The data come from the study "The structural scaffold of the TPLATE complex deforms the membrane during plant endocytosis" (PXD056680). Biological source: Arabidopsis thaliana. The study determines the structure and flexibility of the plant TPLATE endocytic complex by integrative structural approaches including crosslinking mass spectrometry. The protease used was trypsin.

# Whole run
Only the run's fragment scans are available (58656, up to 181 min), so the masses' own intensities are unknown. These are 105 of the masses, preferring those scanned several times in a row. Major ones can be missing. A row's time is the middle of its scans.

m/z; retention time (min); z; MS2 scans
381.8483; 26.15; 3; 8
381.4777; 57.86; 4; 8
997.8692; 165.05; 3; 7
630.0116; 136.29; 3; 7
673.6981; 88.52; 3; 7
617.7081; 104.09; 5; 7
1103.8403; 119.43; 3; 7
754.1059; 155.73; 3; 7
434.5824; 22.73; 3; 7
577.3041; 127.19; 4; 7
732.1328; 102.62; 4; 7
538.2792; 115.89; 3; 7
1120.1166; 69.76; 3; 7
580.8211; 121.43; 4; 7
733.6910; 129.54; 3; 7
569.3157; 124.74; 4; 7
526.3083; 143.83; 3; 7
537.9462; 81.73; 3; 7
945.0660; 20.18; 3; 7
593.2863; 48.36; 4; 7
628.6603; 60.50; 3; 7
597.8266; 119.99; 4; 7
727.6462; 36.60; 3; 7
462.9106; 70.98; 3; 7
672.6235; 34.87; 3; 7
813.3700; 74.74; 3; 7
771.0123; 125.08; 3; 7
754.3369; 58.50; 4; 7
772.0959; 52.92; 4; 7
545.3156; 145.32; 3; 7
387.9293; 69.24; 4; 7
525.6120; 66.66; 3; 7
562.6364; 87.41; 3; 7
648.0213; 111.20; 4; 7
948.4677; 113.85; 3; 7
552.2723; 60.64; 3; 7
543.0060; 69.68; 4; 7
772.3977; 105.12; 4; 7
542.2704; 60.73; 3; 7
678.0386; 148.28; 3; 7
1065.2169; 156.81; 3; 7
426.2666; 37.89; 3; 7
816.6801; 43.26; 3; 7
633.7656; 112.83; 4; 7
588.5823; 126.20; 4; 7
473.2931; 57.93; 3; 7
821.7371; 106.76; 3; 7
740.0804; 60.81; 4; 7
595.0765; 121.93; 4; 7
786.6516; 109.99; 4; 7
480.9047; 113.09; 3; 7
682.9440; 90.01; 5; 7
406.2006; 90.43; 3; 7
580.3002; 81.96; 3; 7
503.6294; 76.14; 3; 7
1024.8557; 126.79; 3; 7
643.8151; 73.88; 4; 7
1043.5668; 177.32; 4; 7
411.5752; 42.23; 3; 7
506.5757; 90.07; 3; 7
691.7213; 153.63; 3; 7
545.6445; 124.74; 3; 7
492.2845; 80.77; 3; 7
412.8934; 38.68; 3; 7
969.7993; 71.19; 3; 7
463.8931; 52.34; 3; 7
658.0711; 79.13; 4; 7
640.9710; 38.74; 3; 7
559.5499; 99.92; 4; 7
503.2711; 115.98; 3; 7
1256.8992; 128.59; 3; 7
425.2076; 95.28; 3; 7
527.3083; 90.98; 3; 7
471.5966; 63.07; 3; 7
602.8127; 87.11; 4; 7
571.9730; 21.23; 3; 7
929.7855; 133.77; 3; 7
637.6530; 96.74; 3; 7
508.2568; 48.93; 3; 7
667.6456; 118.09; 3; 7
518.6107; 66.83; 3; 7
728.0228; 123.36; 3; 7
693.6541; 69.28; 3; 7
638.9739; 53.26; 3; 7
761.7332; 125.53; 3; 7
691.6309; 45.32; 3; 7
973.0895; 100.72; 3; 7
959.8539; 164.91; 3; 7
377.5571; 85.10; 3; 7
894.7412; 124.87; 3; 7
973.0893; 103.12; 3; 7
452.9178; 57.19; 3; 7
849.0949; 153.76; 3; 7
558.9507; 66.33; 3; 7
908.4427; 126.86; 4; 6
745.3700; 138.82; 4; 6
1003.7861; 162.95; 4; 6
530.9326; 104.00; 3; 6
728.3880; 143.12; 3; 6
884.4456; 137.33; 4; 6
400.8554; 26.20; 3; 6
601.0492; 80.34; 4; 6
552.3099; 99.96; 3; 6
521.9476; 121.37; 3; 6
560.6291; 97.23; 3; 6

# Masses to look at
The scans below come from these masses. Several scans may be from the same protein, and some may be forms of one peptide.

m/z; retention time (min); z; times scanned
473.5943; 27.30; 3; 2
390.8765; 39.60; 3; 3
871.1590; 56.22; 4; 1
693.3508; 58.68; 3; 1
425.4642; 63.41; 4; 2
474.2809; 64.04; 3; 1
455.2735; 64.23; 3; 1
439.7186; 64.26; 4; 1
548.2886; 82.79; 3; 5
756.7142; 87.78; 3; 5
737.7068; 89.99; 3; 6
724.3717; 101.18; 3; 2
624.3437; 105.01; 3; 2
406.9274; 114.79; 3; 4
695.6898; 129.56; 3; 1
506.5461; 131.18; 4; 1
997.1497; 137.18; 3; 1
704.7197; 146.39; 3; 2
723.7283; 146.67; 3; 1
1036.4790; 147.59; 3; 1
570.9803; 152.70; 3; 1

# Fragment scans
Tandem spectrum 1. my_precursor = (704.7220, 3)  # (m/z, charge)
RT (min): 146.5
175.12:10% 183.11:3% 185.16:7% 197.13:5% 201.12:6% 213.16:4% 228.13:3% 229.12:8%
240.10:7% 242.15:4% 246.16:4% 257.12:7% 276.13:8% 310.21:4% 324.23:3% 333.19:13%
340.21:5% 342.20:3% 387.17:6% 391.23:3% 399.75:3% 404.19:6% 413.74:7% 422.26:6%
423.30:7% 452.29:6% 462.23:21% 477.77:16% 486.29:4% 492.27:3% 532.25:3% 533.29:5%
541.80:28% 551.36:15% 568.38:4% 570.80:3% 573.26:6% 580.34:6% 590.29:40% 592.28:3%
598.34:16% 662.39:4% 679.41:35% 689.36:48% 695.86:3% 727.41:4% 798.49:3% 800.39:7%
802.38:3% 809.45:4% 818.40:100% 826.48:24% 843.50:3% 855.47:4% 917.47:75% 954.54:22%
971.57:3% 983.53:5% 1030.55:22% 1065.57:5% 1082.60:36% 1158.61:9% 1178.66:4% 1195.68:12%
Matches: {"VPLLQQFQQLVEVQESAR": "fairly confident, 95%"}
Fragment assignments:
* 175.12 = y1
* 185.16 = internal-LV-CO
* 197.13 = b2
* 201.12 = internal-VE-CO
* 213.16 = internal-LV
* 228.13 = internal-VQ
* 229.12 = internal-VE
* 242.15 = internal-LQ
* 246.16 = y2
* 257.12 = internal-QQ
* 276.13 = internal-QF
* 310.21 = b3
* 324.23 = internal-PLL
* 333.19 = y3
* 342.20 = internal-LVE
* 404.19 = internal-QQF
* 423.30 = b4
* 452.29 = internal-PLLQ
* 462.23 = y4
* 532.25 = internal-QQFQ
* 551.36 = b5
* 570.80 = y10-H2O++
* 573.26 = y5-NH3
* 580.34 = internal-PLLQQ
* 590.29 = y5
* 662.39 = b6-NH3
* 679.41 = b6
* 689.36 = y6
* 727.41 = internal-PLLQQF
* 798.49 = a7
* 800.39 = y7-H2O
* 809.45 = b7-NH3
* 818.40 = y7
* 826.48 = b7
* 917.47 = y8
* 954.54 = b8
* 1030.55 = y9
* 1065.57 = b9-NH3
* 1082.60 = b9
* 1158.61 = y10
* 1178.66 = b10-NH3
* 1195.68 = b10

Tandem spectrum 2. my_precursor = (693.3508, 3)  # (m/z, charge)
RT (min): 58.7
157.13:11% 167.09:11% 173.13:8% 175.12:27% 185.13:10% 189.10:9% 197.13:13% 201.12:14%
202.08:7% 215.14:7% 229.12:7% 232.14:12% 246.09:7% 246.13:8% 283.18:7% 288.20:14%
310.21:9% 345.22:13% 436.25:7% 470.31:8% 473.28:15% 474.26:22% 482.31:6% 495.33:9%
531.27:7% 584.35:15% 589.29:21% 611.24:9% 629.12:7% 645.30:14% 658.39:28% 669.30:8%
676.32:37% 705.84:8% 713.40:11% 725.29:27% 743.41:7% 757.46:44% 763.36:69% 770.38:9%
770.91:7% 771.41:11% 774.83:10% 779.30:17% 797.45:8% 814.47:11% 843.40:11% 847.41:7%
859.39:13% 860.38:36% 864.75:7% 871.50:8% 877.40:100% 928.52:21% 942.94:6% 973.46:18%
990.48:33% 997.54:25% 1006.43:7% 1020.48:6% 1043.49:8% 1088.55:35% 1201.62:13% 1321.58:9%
Matches: {"(cam)-KPVLYVGGGC(cam)LNSSDELGR": "leaning, 65%", "K(cam)PVLYVGGGC(cam)LNSSDELGR": "doubtful, 5%"}
The fragments leave the site open.
Fragment assignments (top candidate):
* 175.12 = y1
* 197.13 = internal-PV
* 202.08 = internal-NS
* 232.14 = y2
* 283.18 = b2
* 310.21 = internal-PVL
* 345.22 = y3
* 436.25 = b8++
* 473.28 = internal-PVLY
* 474.26 = y4
* 495.33 = b4
* 589.29 = y5
* 658.39 = b5
* 676.32 = y6
* 757.46 = b6
* 763.36 = y7
* 797.45 = b7-NH3
* 814.47 = b7
* 859.39 = y8-H2O
* 860.38 = y8-NH3
* 871.50 = b8
* 877.40 = y8
* 928.52 = b9
* 973.46 = y9-NH3
* 990.48 = y9
* 1088.55 = b10
* 1201.62 = b11
* 1321.58 = y13

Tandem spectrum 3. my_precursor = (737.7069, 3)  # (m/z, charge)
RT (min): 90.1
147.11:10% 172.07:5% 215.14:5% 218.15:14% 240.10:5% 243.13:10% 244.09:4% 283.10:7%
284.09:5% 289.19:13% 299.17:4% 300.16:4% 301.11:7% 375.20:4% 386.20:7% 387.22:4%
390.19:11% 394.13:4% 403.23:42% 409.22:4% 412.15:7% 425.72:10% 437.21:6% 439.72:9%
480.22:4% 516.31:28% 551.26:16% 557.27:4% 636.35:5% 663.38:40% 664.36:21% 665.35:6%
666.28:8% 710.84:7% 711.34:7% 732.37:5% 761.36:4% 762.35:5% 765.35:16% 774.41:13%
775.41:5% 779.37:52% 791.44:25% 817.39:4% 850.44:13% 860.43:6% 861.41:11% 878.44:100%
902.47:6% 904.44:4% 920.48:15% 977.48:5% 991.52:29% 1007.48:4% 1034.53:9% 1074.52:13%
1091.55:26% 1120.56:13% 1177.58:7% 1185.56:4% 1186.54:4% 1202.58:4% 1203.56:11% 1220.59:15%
Matches: {"LGEHNIDVLEGNEQFINAAK": "confident, 98%"}
Fragment assignments:
* 147.11 = y1
* 172.07 = internal-GN
* 215.14 = internal-LE-CO
* 218.15 = y2
* 243.13 = internal-LE
* 244.09 = internal-NE
* 283.10 = internal-EGN-H2O
* 289.19 = y3
* 299.17 = internal-INA
* 300.16 = b3
* 301.11 = internal-EGN
* 375.20 = internal-FIN
* 386.20 = y4-NH3
* 390.19 = b7++
* 403.23 = y4
* 409.22 = a4
* 437.21 = b4
* 439.72 = b8++
* 480.22 = internal-HNID
* 516.31 = y5
* 551.26 = b5
* 663.38 = y6
* 710.84 = b13++
* 711.34 = b13++ isotope
* 761.36 = b7-H2O
* 762.35 = b7-NH3
* 774.41 = y7-NH3
* 779.37 = b7
* 791.44 = y7
* 850.44 = a8
* 860.43 = b8-H2O
* 861.41 = b8-NH3
* 878.44 = b8
* 902.47 = y8-H2O
* 920.48 = y8
* 991.52 = b9
* 1034.53 = y9
* 1074.52 = y10-NH3
* 1091.55 = y10
* 1120.56 = b10
* 1177.58 = b11
* 1202.58 = y11-H2O
* 1203.56 = y11-NH3
* 1220.59 = y11

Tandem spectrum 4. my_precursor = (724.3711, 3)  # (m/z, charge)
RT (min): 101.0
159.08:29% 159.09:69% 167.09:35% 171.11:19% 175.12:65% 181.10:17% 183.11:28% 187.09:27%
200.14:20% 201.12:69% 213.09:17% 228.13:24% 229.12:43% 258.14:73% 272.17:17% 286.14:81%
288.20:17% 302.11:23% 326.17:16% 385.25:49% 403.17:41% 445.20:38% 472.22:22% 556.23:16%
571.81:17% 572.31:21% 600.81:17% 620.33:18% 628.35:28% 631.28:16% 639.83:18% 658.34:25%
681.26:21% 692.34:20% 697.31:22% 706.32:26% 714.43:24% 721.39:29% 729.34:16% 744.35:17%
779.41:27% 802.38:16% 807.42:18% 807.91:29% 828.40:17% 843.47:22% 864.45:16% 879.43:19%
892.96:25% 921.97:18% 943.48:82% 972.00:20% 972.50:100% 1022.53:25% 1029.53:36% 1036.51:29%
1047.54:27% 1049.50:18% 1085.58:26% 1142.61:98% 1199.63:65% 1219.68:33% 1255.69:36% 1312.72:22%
Matches: {"VE(cam)TDIDWLGIEESNKPIR": "tentative, 40%", "VETDID(cam)WLGIEESNKPIR": "doubtful, 25%", "(cam)-VETDIDWLGIEESNKPIR": "doubtful, 10%"}
The fragments leave the site open.
Fragment assignments (top candidate):
* 159.09 = imm W
* 171.11 = internal-LG
* 175.12 = y1
* 201.12 = internal-DI-CO
* 229.12 = internal-DI
* 258.14 = a2
* 286.14 = b2
* 288.20 = y2
* 302.11 = internal-DW
* 385.25 = y3
* 571.81 = y10++
* 628.35 = y11++
* 721.39 = y12++
* 843.47 = y7
* 892.96 = y15++
* 943.48 = y16++
* 972.50 = y8
* 1036.51 = y17++
* 1085.58 = y9
* 1142.61 = y10
* 1255.69 = y11

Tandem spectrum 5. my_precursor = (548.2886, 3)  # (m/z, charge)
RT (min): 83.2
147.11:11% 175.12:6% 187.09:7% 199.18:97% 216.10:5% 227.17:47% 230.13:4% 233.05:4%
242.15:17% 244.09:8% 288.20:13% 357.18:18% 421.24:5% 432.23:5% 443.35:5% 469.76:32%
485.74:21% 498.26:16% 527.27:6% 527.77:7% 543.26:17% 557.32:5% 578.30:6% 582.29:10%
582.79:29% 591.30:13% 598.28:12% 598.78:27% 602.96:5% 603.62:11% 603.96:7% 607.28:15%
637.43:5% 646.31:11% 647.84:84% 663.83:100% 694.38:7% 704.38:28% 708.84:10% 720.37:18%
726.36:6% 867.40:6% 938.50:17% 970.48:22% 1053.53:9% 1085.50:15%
Matches: unassigned

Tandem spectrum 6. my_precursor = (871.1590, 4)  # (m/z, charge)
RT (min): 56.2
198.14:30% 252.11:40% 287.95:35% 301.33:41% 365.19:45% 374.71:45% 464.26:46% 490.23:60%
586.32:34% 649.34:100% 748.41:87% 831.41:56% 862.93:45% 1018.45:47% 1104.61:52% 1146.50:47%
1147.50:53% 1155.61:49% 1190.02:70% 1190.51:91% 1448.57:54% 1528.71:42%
Matches: {"NHLVANVQNLSGSNIETNQSHDYDNNISNGGR": "fairly confident, 90%"}
Fragment assignments:
* 252.11 = b2
* 365.19 = b3
* 374.71 = b7++
* 464.26 = b4
* 490.23 = y5
* 649.34 = b6
* 748.41 = b7
* 831.41 = y8
* 1146.50 = y21++
* 1190.02 = y22++

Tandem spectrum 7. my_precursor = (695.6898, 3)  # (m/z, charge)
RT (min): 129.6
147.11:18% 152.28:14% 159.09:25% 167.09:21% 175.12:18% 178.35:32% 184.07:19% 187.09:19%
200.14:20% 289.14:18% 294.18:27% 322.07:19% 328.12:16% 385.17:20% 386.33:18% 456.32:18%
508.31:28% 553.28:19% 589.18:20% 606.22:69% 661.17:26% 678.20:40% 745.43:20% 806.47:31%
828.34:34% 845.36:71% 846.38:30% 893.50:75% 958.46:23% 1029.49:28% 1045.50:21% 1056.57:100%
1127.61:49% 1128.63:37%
Matches: {"LNDTESANIAYSNAITLFK": "fairly confident, 90%"}
Fragment assignments:
* 147.11 = y1
* 200.14 = a2
* 294.18 = y2
* 508.31 = y4
* 806.47 = y7
* 828.34 = b8-NH3
* 845.36 = b8
* 893.50 = y8
* 958.46 = b9
* 1029.49 = b10
* 1056.57 = y9
* 1127.61 = y10

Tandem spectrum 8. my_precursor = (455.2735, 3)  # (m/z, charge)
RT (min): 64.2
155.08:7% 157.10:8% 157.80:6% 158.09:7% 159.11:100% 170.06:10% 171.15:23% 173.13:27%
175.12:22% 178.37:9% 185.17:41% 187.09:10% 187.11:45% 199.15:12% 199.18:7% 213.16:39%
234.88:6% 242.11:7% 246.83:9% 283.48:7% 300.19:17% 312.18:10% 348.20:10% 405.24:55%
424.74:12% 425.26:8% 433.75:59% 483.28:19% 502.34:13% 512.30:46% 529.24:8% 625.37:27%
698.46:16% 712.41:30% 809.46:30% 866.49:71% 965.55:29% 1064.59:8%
Matches: {"SVIVVGPSLSLHR": "confident, 99%"}
Fragment assignments:
* 155.08 = internal-GP
* 157.10 = internal-VG
* 158.09 = y1-NH3
* 159.11 = a2
* 171.15 = internal-VV-CO
* 175.12 = y1
* 185.17 = internal-VI-CO
* 187.11 = b2
* 199.15 = internal-VV
* 213.16 = internal-VI
* 242.11 = internal-GPS
* 300.19 = b3
* 312.18 = y2
* 405.24 = y7++
* 424.74 = y8-H2O++
* 425.26 = y3
* 433.75 = y8++
* 483.28 = y9++
* 512.30 = y4
* 712.41 = y6
* 809.46 = y7
* 866.49 = y8
* 965.55 = y9

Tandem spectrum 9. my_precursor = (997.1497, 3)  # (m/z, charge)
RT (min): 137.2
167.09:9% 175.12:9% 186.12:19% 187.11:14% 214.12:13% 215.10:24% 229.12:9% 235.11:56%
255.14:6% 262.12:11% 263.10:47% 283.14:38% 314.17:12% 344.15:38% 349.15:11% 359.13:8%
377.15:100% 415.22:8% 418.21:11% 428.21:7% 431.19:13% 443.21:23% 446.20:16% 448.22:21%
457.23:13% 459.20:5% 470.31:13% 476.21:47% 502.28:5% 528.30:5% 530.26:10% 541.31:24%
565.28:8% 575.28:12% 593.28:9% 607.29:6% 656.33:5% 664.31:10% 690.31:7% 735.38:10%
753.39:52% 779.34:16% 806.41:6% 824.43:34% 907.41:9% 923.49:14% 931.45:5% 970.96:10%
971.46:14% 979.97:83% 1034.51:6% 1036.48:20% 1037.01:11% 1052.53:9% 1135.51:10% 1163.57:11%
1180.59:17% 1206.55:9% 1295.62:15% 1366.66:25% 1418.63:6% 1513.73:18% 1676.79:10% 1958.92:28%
Matches: {"DFNVVDVEIPGQYFADQEVAPDH(cam)TVK": "tentative, 60%", "DFNVVDVEIPGQYFADQEVAPDHTVK(cam)": "doubtful, 15%"}
The fragments leave the site open.
Fragment assignments (top candidate):
* 186.12 = internal-NV-CO
* 187.11 = internal-VD-CO
* 214.12 = internal-NV
* 215.10 = internal-VD
* 229.12 = internal-VE
* 235.11 = a2
* 262.12 = internal-FN
* 263.10 = b2
* 283.14 = internal-PGQ
* 314.17 = internal-VVD
* 344.15 = internal-DVE
* 349.15 = a3
* 359.13 = b3-H2O
* 377.15 = b3
* 428.21 = internal-NVVD
* 443.21 = internal-VDVE
* 446.20 = internal-PGQY
* 448.22 = a4
* 457.23 = internal-DVEI
* 476.21 = b4
* 541.31 = y4
* 575.28 = b5
* 607.29 = internal-PDH(cam)TV
* 656.33 = y5
* 664.31 = internal-PGQYFA
* 690.31 = b6
* 735.38 = y6-H2O
* 753.39 = y6
* 806.41 = y7-H2O
* 824.43 = y7
* 923.49 = y8
* 931.45 = y16++
* 970.96 = y17-H2O++
* 971.46 = y17-NH3++
* 979.97 = y17++
* 1052.53 = y9
* 1163.57 = y10-NH3
* 1180.59 = y10
* 1295.62 = y11
* 1366.66 = y12
* 1513.73 = y13
* 1676.79 = y14
* 1958.92 = y17

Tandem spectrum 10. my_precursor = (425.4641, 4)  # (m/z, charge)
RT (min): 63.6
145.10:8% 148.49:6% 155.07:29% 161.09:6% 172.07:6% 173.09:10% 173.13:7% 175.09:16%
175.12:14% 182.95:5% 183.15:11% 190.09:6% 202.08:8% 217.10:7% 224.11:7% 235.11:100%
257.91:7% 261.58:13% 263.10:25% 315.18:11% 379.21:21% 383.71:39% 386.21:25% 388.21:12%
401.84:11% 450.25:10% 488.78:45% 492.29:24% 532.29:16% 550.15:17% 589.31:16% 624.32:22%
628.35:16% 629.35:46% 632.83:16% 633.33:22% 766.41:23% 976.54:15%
Matches: {"DFATSNSPLHHLGFR": "confident, 99%"}
Fragment assignments:
* 145.10 = internal-AT-CO
* 173.09 = internal-AT
* 175.12 = y1
* 202.08 = internal-SN
* 235.11 = a2
* 263.10 = b2
* 315.18 = y5++
* 379.21 = y3
* 383.71 = y6++
* 488.78 = y8++
* 492.29 = y4
* 532.29 = y9++
* 589.31 = y10++
* 624.32 = y11-NH3++
* 629.35 = y5
* 632.83 = y11++
* 633.33 = y11++ isotope
* 766.41 = y6
* 976.54 = y8

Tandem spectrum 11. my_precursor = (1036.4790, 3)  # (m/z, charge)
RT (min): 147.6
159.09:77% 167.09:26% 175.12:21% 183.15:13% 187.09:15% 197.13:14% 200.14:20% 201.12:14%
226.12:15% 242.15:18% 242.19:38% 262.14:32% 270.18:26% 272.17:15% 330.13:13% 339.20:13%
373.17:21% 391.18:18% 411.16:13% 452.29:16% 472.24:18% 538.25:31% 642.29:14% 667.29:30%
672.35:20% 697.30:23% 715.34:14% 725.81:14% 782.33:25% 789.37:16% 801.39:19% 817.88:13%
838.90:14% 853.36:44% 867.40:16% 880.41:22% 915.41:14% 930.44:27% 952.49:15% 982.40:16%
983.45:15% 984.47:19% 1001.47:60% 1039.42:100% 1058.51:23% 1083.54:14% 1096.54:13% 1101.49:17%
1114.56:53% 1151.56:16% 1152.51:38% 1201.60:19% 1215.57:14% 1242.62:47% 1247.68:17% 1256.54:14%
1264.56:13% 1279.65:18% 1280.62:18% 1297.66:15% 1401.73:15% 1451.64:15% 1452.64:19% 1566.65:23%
Matches: {"KVEDSIEEAIQWLDGNQLGEADEFEDK": "confident, 99%"}
Fragment assignments:
* 159.09 = imm W
* 187.09 = y3-H2O++
* 201.12 = internal-SI
* 242.15 = internal-IQ
* 262.14 = y2
* 330.13 = internal-EEA
* 339.20 = b3-H2O
* 373.17 = y3-H2O
* 391.18 = y3
* 472.24 = b4
* 538.25 = y4
* 667.29 = y5
* 672.35 = b6
* 782.33 = y6
* 801.39 = b7
* 853.36 = y7
* 930.44 = b8
* 982.40 = y8
* 984.47 = b9-NH3
* 1001.47 = b9
* 1039.42 = y9
* 1096.54 = b10-H2O
* 1114.56 = b10
* 1152.51 = y10
* 1242.62 = b11
* 1451.64 = y13
* 1452.64 = y13 isotope
* 1566.65 = y14

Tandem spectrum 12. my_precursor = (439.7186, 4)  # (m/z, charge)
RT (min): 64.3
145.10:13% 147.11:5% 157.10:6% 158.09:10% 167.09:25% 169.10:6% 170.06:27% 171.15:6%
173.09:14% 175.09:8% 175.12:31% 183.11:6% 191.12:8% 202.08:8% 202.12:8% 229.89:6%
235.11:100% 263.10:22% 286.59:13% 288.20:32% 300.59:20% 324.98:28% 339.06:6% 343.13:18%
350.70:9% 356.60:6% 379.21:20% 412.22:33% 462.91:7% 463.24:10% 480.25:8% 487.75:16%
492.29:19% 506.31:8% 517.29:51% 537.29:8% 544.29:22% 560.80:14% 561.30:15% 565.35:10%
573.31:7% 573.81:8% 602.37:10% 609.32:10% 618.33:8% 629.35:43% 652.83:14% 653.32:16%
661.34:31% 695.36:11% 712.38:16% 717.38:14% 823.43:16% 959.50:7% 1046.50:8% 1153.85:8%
Against scan 10, the neutral mass is about 57.02 Da heavier. Recurring here: that scan's b2, y1, y3, y4 and y5. Moved by the same mass, divided by the ion's charge: scan 10's y6 to 823.43, y6++ to 412.22, y8++ to 517.29, y9++ to 560.80, y11++ to 661.34.
Matches: {"DFATSNSPLH(cam)HLGFR": "leaning, 75%"}
Fragment assignments:
* 145.10 = internal-AT-CO
* 158.09 = y1-NH3
* 173.09 = internal-AT
* 175.12 = y1
* 202.08 = internal-SN
* 235.11 = a2
* 263.10 = b2
* 379.21 = y3
* 412.22 = y6++
* 492.29 = y4
* 517.29 = y8++
* 560.80 = y9++
* 561.30 = y9++ isotope
* 609.32 = y10-NH3++
* 629.35 = y5
* 652.83 = y11-NH3++
* 653.32 = y11-NH3++ isotope
* 661.34 = y11++
* 823.43 = y6

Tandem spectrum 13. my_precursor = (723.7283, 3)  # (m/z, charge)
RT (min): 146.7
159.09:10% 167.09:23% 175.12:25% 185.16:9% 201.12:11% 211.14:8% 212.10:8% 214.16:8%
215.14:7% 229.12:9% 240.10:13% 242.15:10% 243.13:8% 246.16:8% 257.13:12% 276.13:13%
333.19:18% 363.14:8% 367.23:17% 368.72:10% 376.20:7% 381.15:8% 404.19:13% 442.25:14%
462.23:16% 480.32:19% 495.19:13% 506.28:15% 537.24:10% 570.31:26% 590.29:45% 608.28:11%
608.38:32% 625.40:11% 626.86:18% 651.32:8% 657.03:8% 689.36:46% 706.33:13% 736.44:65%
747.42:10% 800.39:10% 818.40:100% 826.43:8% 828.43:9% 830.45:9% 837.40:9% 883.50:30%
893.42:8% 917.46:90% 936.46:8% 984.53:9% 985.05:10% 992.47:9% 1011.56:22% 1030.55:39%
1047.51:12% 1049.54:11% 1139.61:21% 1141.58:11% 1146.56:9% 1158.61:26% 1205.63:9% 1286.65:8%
Against scan 1, the neutral mass is about 57.02 Da heavier. The peaks in common include that scan's y3, y4, y5, y6, y7, y8, y9 and y10. Shifted by that mass: scan 1's b3 to 367.23, b4 to 480.32, b5 to 608.38, b6 to 736.44, b7 to 883.50.
Matches: {"(cam)-VPLLQQFQQLVEVQESAR": "leaning, 65%"}
Fragment assignments:
* 175.12 = y1
* 201.12 = internal-VE-CO
* 211.14 = internal-PL
* 214.16 = internal-LQ-CO
* 229.12 = internal-VE
* 242.15 = internal-LQ
* 246.16 = y2
* 257.13 = internal-QQ
* 276.13 = internal-QF
* 333.19 = y3
* 367.23 = b3
* 404.19 = internal-QQF
* 462.23 = y4
* 480.32 = b4
* 590.29 = y5
* 608.38 = b5
* 689.36 = y6
* 736.44 = b6
* 800.39 = y7-H2O
* 818.40 = y7
* 883.50 = b7
* 917.46 = y8
* 1011.56 = b8
* 1030.55 = y9
* 1139.61 = b9
* 1141.58 = y10-NH3
* 1158.61 = y10

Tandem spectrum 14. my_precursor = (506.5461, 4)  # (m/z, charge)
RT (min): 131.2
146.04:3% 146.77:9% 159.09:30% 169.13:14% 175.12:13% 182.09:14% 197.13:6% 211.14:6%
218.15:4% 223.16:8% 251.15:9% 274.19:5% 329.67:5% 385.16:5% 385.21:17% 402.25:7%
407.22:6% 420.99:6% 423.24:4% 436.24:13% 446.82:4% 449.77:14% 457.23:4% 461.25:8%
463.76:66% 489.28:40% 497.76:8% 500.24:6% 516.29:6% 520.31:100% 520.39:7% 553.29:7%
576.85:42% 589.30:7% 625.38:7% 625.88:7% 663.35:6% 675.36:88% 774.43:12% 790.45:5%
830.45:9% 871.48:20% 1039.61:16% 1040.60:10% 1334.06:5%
Matches: {"HLGLH(cam)TPIIIPVWSQVR": "doubtful, 35%", "HIGIH(cam)TPIIIPVWSQVR": "doubtful, 35%"}
The I/L forms fit the peaks equally well.
Fragment assignments (top candidate):
* 159.09 = imm W
* 169.13 = internal-PV-CO
* 175.12 = y1
* 197.13 = internal-PV
* 211.14 = internal-PI
* 223.16 = a2
* 251.15 = b2
* 274.19 = y2
* 329.67 = y5-NH3++
* 402.25 = y3
* 407.22 = b7++
* 436.24 = y7++
* 463.76 = b8++
* 489.28 = y4
* 520.31 = b9++
* 576.85 = b10++
* 625.38 = b11++
* 625.88 = b11++ isotope
* 675.36 = y5
* 774.43 = y6
* 871.48 = y7
* 1039.61 = b9

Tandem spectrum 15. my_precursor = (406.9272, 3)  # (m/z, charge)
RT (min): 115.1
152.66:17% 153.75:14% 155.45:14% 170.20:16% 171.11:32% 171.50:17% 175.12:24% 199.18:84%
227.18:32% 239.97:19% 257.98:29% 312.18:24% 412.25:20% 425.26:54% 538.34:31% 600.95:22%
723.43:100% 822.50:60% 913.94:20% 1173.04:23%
Matches: {"LLAVVNALLHR": "confident, 99%"}
Fragment assignments:
* 171.11 = internal-AV
* 175.12 = y1
* 199.18 = a2
* 227.18 = b2
* 312.18 = y2
* 425.26 = y3
* 538.34 = y4
* 723.43 = y6
* 822.50 = y7

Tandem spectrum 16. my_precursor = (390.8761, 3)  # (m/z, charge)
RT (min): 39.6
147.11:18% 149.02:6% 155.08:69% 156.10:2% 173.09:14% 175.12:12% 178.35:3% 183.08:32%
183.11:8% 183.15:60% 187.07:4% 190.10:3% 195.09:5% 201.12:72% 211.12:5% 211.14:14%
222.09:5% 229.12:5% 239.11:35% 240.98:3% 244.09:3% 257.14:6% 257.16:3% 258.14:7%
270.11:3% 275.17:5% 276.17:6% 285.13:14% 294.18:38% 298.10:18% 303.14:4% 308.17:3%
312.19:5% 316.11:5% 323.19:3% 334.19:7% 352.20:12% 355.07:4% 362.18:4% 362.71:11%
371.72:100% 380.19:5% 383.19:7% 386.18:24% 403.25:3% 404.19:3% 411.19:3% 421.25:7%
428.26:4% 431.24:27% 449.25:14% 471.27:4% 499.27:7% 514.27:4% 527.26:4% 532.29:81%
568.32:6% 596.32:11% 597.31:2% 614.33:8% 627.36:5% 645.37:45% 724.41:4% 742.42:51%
Matches: {"EADLPITHFK": "confident, 99%"}
Fragment assignments:
* 147.11 = y1
* 173.09 = a2
* 183.08 = b2-H2O
* 183.15 = internal-LP-CO
* 187.07 = internal-AD
* 201.12 = internal-DL-CO
* 211.12 = internal-TH-CO
* 211.14 = internal-LP
* 229.12 = internal-DL
* 239.11 = internal-TH
* 257.14 = internal-HF-CO
* 276.17 = y2-H2O
* 285.13 = internal-HF
* 294.18 = y2
* 298.10 = b3-H2O
* 312.19 = internal-PIT
* 316.11 = b3
* 323.19 = y5++
* 334.19 = internal-ITH-H2O
* 352.20 = internal-ITH
* 362.71 = y6-H2O++
* 371.72 = y6++
* 386.18 = internal-THF
* 411.19 = b4-H2O
* 428.26 = y7++
* 431.24 = y3
* 449.25 = internal-PITH
* 499.27 = internal-ITHF
* 514.27 = y4-H2O
* 532.29 = y4
* 596.32 = internal-PITHF
* 627.36 = y5-H2O
* 645.37 = y5
* 724.41 = y6-H2O
* 742.42 = y6

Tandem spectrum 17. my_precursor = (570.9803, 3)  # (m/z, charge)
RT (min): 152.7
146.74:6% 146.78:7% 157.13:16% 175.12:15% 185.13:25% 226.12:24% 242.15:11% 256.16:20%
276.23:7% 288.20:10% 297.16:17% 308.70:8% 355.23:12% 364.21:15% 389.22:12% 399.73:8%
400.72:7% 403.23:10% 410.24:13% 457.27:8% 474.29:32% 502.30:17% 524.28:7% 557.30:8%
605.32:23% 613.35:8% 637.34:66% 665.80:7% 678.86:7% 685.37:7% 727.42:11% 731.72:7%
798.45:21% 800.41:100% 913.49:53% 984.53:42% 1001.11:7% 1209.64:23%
Matches: {"IAAVFPQALYYWLR": "fairly confident, 90%"}
Fragment assignments:
* 157.13 = a2
* 175.12 = y1
* 185.13 = b2
* 226.12 = internal-PQ
* 242.15 = internal-AAV
* 256.16 = b3
* 288.20 = y2
* 297.16 = internal-PQA
* 355.23 = b4
* 389.22 = internal-AAVF
* 410.24 = internal-PQAL
* 474.29 = y3
* 502.30 = b5
* 605.32 = y9++
* 637.34 = y4
* 678.86 = y10++
* 727.42 = b7
* 798.45 = b8
* 800.41 = y5
* 913.49 = y6
* 984.53 = y7
* 1209.64 = y9

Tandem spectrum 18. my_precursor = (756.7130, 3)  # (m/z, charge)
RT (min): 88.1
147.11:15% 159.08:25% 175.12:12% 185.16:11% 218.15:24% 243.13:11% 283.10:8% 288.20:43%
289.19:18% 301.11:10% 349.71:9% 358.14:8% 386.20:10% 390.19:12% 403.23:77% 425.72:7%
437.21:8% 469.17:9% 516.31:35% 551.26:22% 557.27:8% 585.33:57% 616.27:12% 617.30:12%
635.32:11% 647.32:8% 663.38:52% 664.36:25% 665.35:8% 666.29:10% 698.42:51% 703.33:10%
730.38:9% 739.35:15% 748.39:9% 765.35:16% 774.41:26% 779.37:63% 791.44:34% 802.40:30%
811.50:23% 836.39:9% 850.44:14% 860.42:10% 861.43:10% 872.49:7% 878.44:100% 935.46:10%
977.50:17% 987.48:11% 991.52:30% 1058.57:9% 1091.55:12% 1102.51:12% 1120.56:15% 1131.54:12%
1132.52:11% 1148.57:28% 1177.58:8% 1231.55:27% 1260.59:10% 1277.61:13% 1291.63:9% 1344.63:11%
Against scan 3, this peptide measures about 57.02 Da heavier. Shared peaks include scan 3's b11, y1, y2, y3, y4, y5, y6 and y7. Shifted by that mass, divided by the ion's charge: that scan's b13++ to 739.35, y8 to 977.50, y9 to 1091.55, y10 to 1148.57, y11 to 1277.61.
Matches: {"LGEHNIDVLEGNE(cam)QFINAAK": "fairly confident, 90%"}
Fragment assignments:
* 147.11 = y1
* 218.15 = y2
* 243.13 = internal-LE
* 283.10 = internal-NE(cam)-H2O
* 289.19 = y3
* 301.11 = internal-NE(cam)
* 358.14 = internal-GNE(cam)
* 386.20 = y4-NH3
* 390.19 = b7++
* 403.23 = y4
* 437.21 = b4
* 516.31 = y5
* 551.26 = b5
* 663.38 = y6
* 739.35 = b13++
* 774.41 = y7-NH3
* 779.37 = b7
* 791.44 = y7
* 850.44 = y15-H2O++
* 860.42 = b8-H2O
* 861.43 = b8-H2O isotope
* 878.44 = b8
* 977.50 = y8
* 991.52 = b9
* 1091.55 = y9
* 1120.56 = b10
* 1131.54 = y10-NH3
* 1148.57 = y10
* 1177.58 = b11
* 1260.59 = y11-NH3
* 1277.61 = y11
* 1291.63 = b12

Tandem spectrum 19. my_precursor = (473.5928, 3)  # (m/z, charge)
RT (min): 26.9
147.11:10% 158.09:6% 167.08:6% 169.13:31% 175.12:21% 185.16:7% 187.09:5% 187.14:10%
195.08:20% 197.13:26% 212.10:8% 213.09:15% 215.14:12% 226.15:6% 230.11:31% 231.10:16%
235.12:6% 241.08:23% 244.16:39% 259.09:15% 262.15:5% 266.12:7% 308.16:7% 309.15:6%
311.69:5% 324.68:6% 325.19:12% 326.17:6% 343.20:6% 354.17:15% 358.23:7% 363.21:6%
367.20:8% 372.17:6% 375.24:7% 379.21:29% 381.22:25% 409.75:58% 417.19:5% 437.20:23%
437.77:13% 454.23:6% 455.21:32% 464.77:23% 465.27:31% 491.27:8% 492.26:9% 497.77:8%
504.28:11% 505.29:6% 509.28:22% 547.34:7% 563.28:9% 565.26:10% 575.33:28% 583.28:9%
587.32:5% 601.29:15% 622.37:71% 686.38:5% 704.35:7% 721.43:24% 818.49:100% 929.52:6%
Matches: {"EELTQPVLQHPK": "confident, 99%"}
Fragment assignments:
* 147.11 = y1
* 169.13 = internal-PV-CO
* 187.14 = internal-LT-CO
* 197.13 = internal-PV
* 212.10 = internal-TQ-H2O
* 215.14 = internal-LT
* 226.15 = y2-H2O
* 230.11 = internal-TQ
* 231.10 = a2
* 235.12 = internal-HP
* 241.08 = b2-H2O
* 244.16 = y2
* 259.09 = b2
* 266.12 = internal-QH
* 311.69 = y5++
* 325.19 = internal-QPV
* 343.20 = internal-LTQ
* 354.17 = b3-H2O
* 363.21 = y3-H2O
* 372.17 = b3
* 379.21 = internal-LQH
* 381.22 = y3
* 409.75 = y7++
* 455.21 = b4-H2O
* 465.27 = y8-NH3++
* 491.27 = y4-H2O
* 492.26 = y4-NH3
* 509.28 = y4
* 575.33 = internal-PVLQH
* 583.28 = b5-H2O
* 601.29 = b5
* 622.37 = y5
* 721.43 = y6
* 818.49 = y7
* 929.52 = y8-NH3

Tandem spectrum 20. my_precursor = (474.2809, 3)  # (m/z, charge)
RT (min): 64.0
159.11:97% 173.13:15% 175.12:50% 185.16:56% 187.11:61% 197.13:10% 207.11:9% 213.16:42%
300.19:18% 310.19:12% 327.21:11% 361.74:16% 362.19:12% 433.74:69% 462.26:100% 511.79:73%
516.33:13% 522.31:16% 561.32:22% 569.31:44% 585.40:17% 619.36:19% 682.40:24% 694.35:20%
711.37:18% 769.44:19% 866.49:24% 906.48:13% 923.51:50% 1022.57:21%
Relative to scan 8, this peptide measures about 57.02 Da heavier. The peaks in common include that scan's b2, b3 and y1. Shifted by that mass, divided by the ion's charge: that scan's y4 to 569.31, y7 to 866.49, y7++ to 433.74, y8 to 923.51, y8++ to 462.26.
Matches: {"SVIVVGPSLSLH(cam)R": "leaning, 70%"}
Fragment assignments:
* 159.11 = a2
* 175.12 = y1
* 185.16 = internal-VI-CO
* 187.11 = b2
* 213.16 = internal-VI
* 300.19 = b3
* 433.74 = y7++
* 462.26 = y8++
* 511.79 = y9++
* 561.32 = y10++
* 569.31 = y4
* 682.40 = y5
* 866.49 = y7
* 906.48 = y8-NH3
* 923.51 = y8
* 1022.57 = y9

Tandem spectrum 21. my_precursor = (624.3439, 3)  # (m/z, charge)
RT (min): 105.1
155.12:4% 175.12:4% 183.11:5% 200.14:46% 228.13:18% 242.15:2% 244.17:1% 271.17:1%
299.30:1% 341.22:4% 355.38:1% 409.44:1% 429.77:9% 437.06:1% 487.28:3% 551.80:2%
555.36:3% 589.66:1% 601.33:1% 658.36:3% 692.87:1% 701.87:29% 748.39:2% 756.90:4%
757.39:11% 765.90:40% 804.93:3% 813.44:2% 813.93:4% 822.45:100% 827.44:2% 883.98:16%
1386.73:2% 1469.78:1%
Matches: {"NILQSNVEDRFPAVLR": "confident, 99%"}
Fragment assignments:
* 175.12 = y1
* 200.14 = a2
* 228.13 = b2
* 242.15 = internal-LQ
* 271.17 = y2-NH3
* 341.22 = b3
* 429.77 = y7++
* 487.28 = y8++
* 551.80 = y9++
* 555.36 = y5
* 601.33 = y10++
* 658.36 = y11++
* 692.87 = y12-H2O++
* 701.87 = y12++
* 756.90 = y13-H2O++
* 757.39 = y13-NH3++
* 765.90 = y13++
* 813.44 = y14-H2O++
* 813.93 = y14-NH3++
* 822.45 = y14++

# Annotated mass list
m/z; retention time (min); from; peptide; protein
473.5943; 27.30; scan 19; EELTQPVLQHPK; POQ
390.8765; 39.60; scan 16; EADLPITHFK; TRA1A
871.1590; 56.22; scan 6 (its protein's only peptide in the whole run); NHLVANVQNLSGSNIETNQSHDYDNNISNGGR; Homeobox domain-containing protein (A0A178UUZ6) (rests on one peptide)
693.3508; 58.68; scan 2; (cam)-KPVLYVGGGC(cam)LNSSDELGR (uncertain); ALS, if the peptide is right
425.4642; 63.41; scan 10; DFATSNSPLHHLGFR; TRA1A
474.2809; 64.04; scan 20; SVIVVGPSLSLH(cam)R (uncertain); rpoC1, if the peptide is right
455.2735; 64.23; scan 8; SVIVVGPSLSLHR; rpoC1
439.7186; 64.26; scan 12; DFATSNSPLH(cam)HLGFR (uncertain); TRA1A, if the peptide is right
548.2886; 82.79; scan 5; not assigned; -
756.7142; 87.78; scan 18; LGEHNIDVLEGNE(cam)QFINAAK; Trypsin (P00761) of Sus scrofa, a contaminant
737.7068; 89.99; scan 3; LGEHNIDVLEGNEQFINAAK; Trypsin (P00761) of Sus scrofa, a contaminant
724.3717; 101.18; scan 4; VE(cam)TDIDWLGIEESNKPIR (only a guess); POQ, if the peptide is right
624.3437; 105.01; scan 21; NILQSNVEDRFPAVLR; TRA1A
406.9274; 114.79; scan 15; LLAVVNALLHR; TRA1A
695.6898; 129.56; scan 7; LNDTESANIAYSNAITLFK; TRA1A
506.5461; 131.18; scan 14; HLGLH(cam)TPIIIPVWSQVR (only a guess); TRA1A, if the peptide is right
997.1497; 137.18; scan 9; DFNVVDVEIPGQYFADQEVAPDH(cam)TVK (uncertain); TRA1A, if the peptide is right
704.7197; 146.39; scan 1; VPLLQQFQQLVEVQESAR; TRA1A
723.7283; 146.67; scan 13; (cam)-VPLLQQFQQLVEVQESAR (uncertain); TRA1A, if the peptide is right
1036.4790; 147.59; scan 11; KVEDSIEEAIQWLDGNQLGEADEFEDK; HSP70-2
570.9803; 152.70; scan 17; IAAVFPQALYYWLR; TRA1A

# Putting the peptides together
- Scans 1, 7, 10, 15, 16, 17 and 21: 7 peptides of Phosphatidylinositol 3-and 4-kinase family protein with FAT domain-containing protein (TRA1A, F4IPJ1). These scans cover residues 2864-2881, 2949-2963, 3055-3073, 3179-3192, 3346-3356, 3431-3446 and 3592-3601 of its 3858 residues. Scans 9, 12, 13 and 14 may belong here too.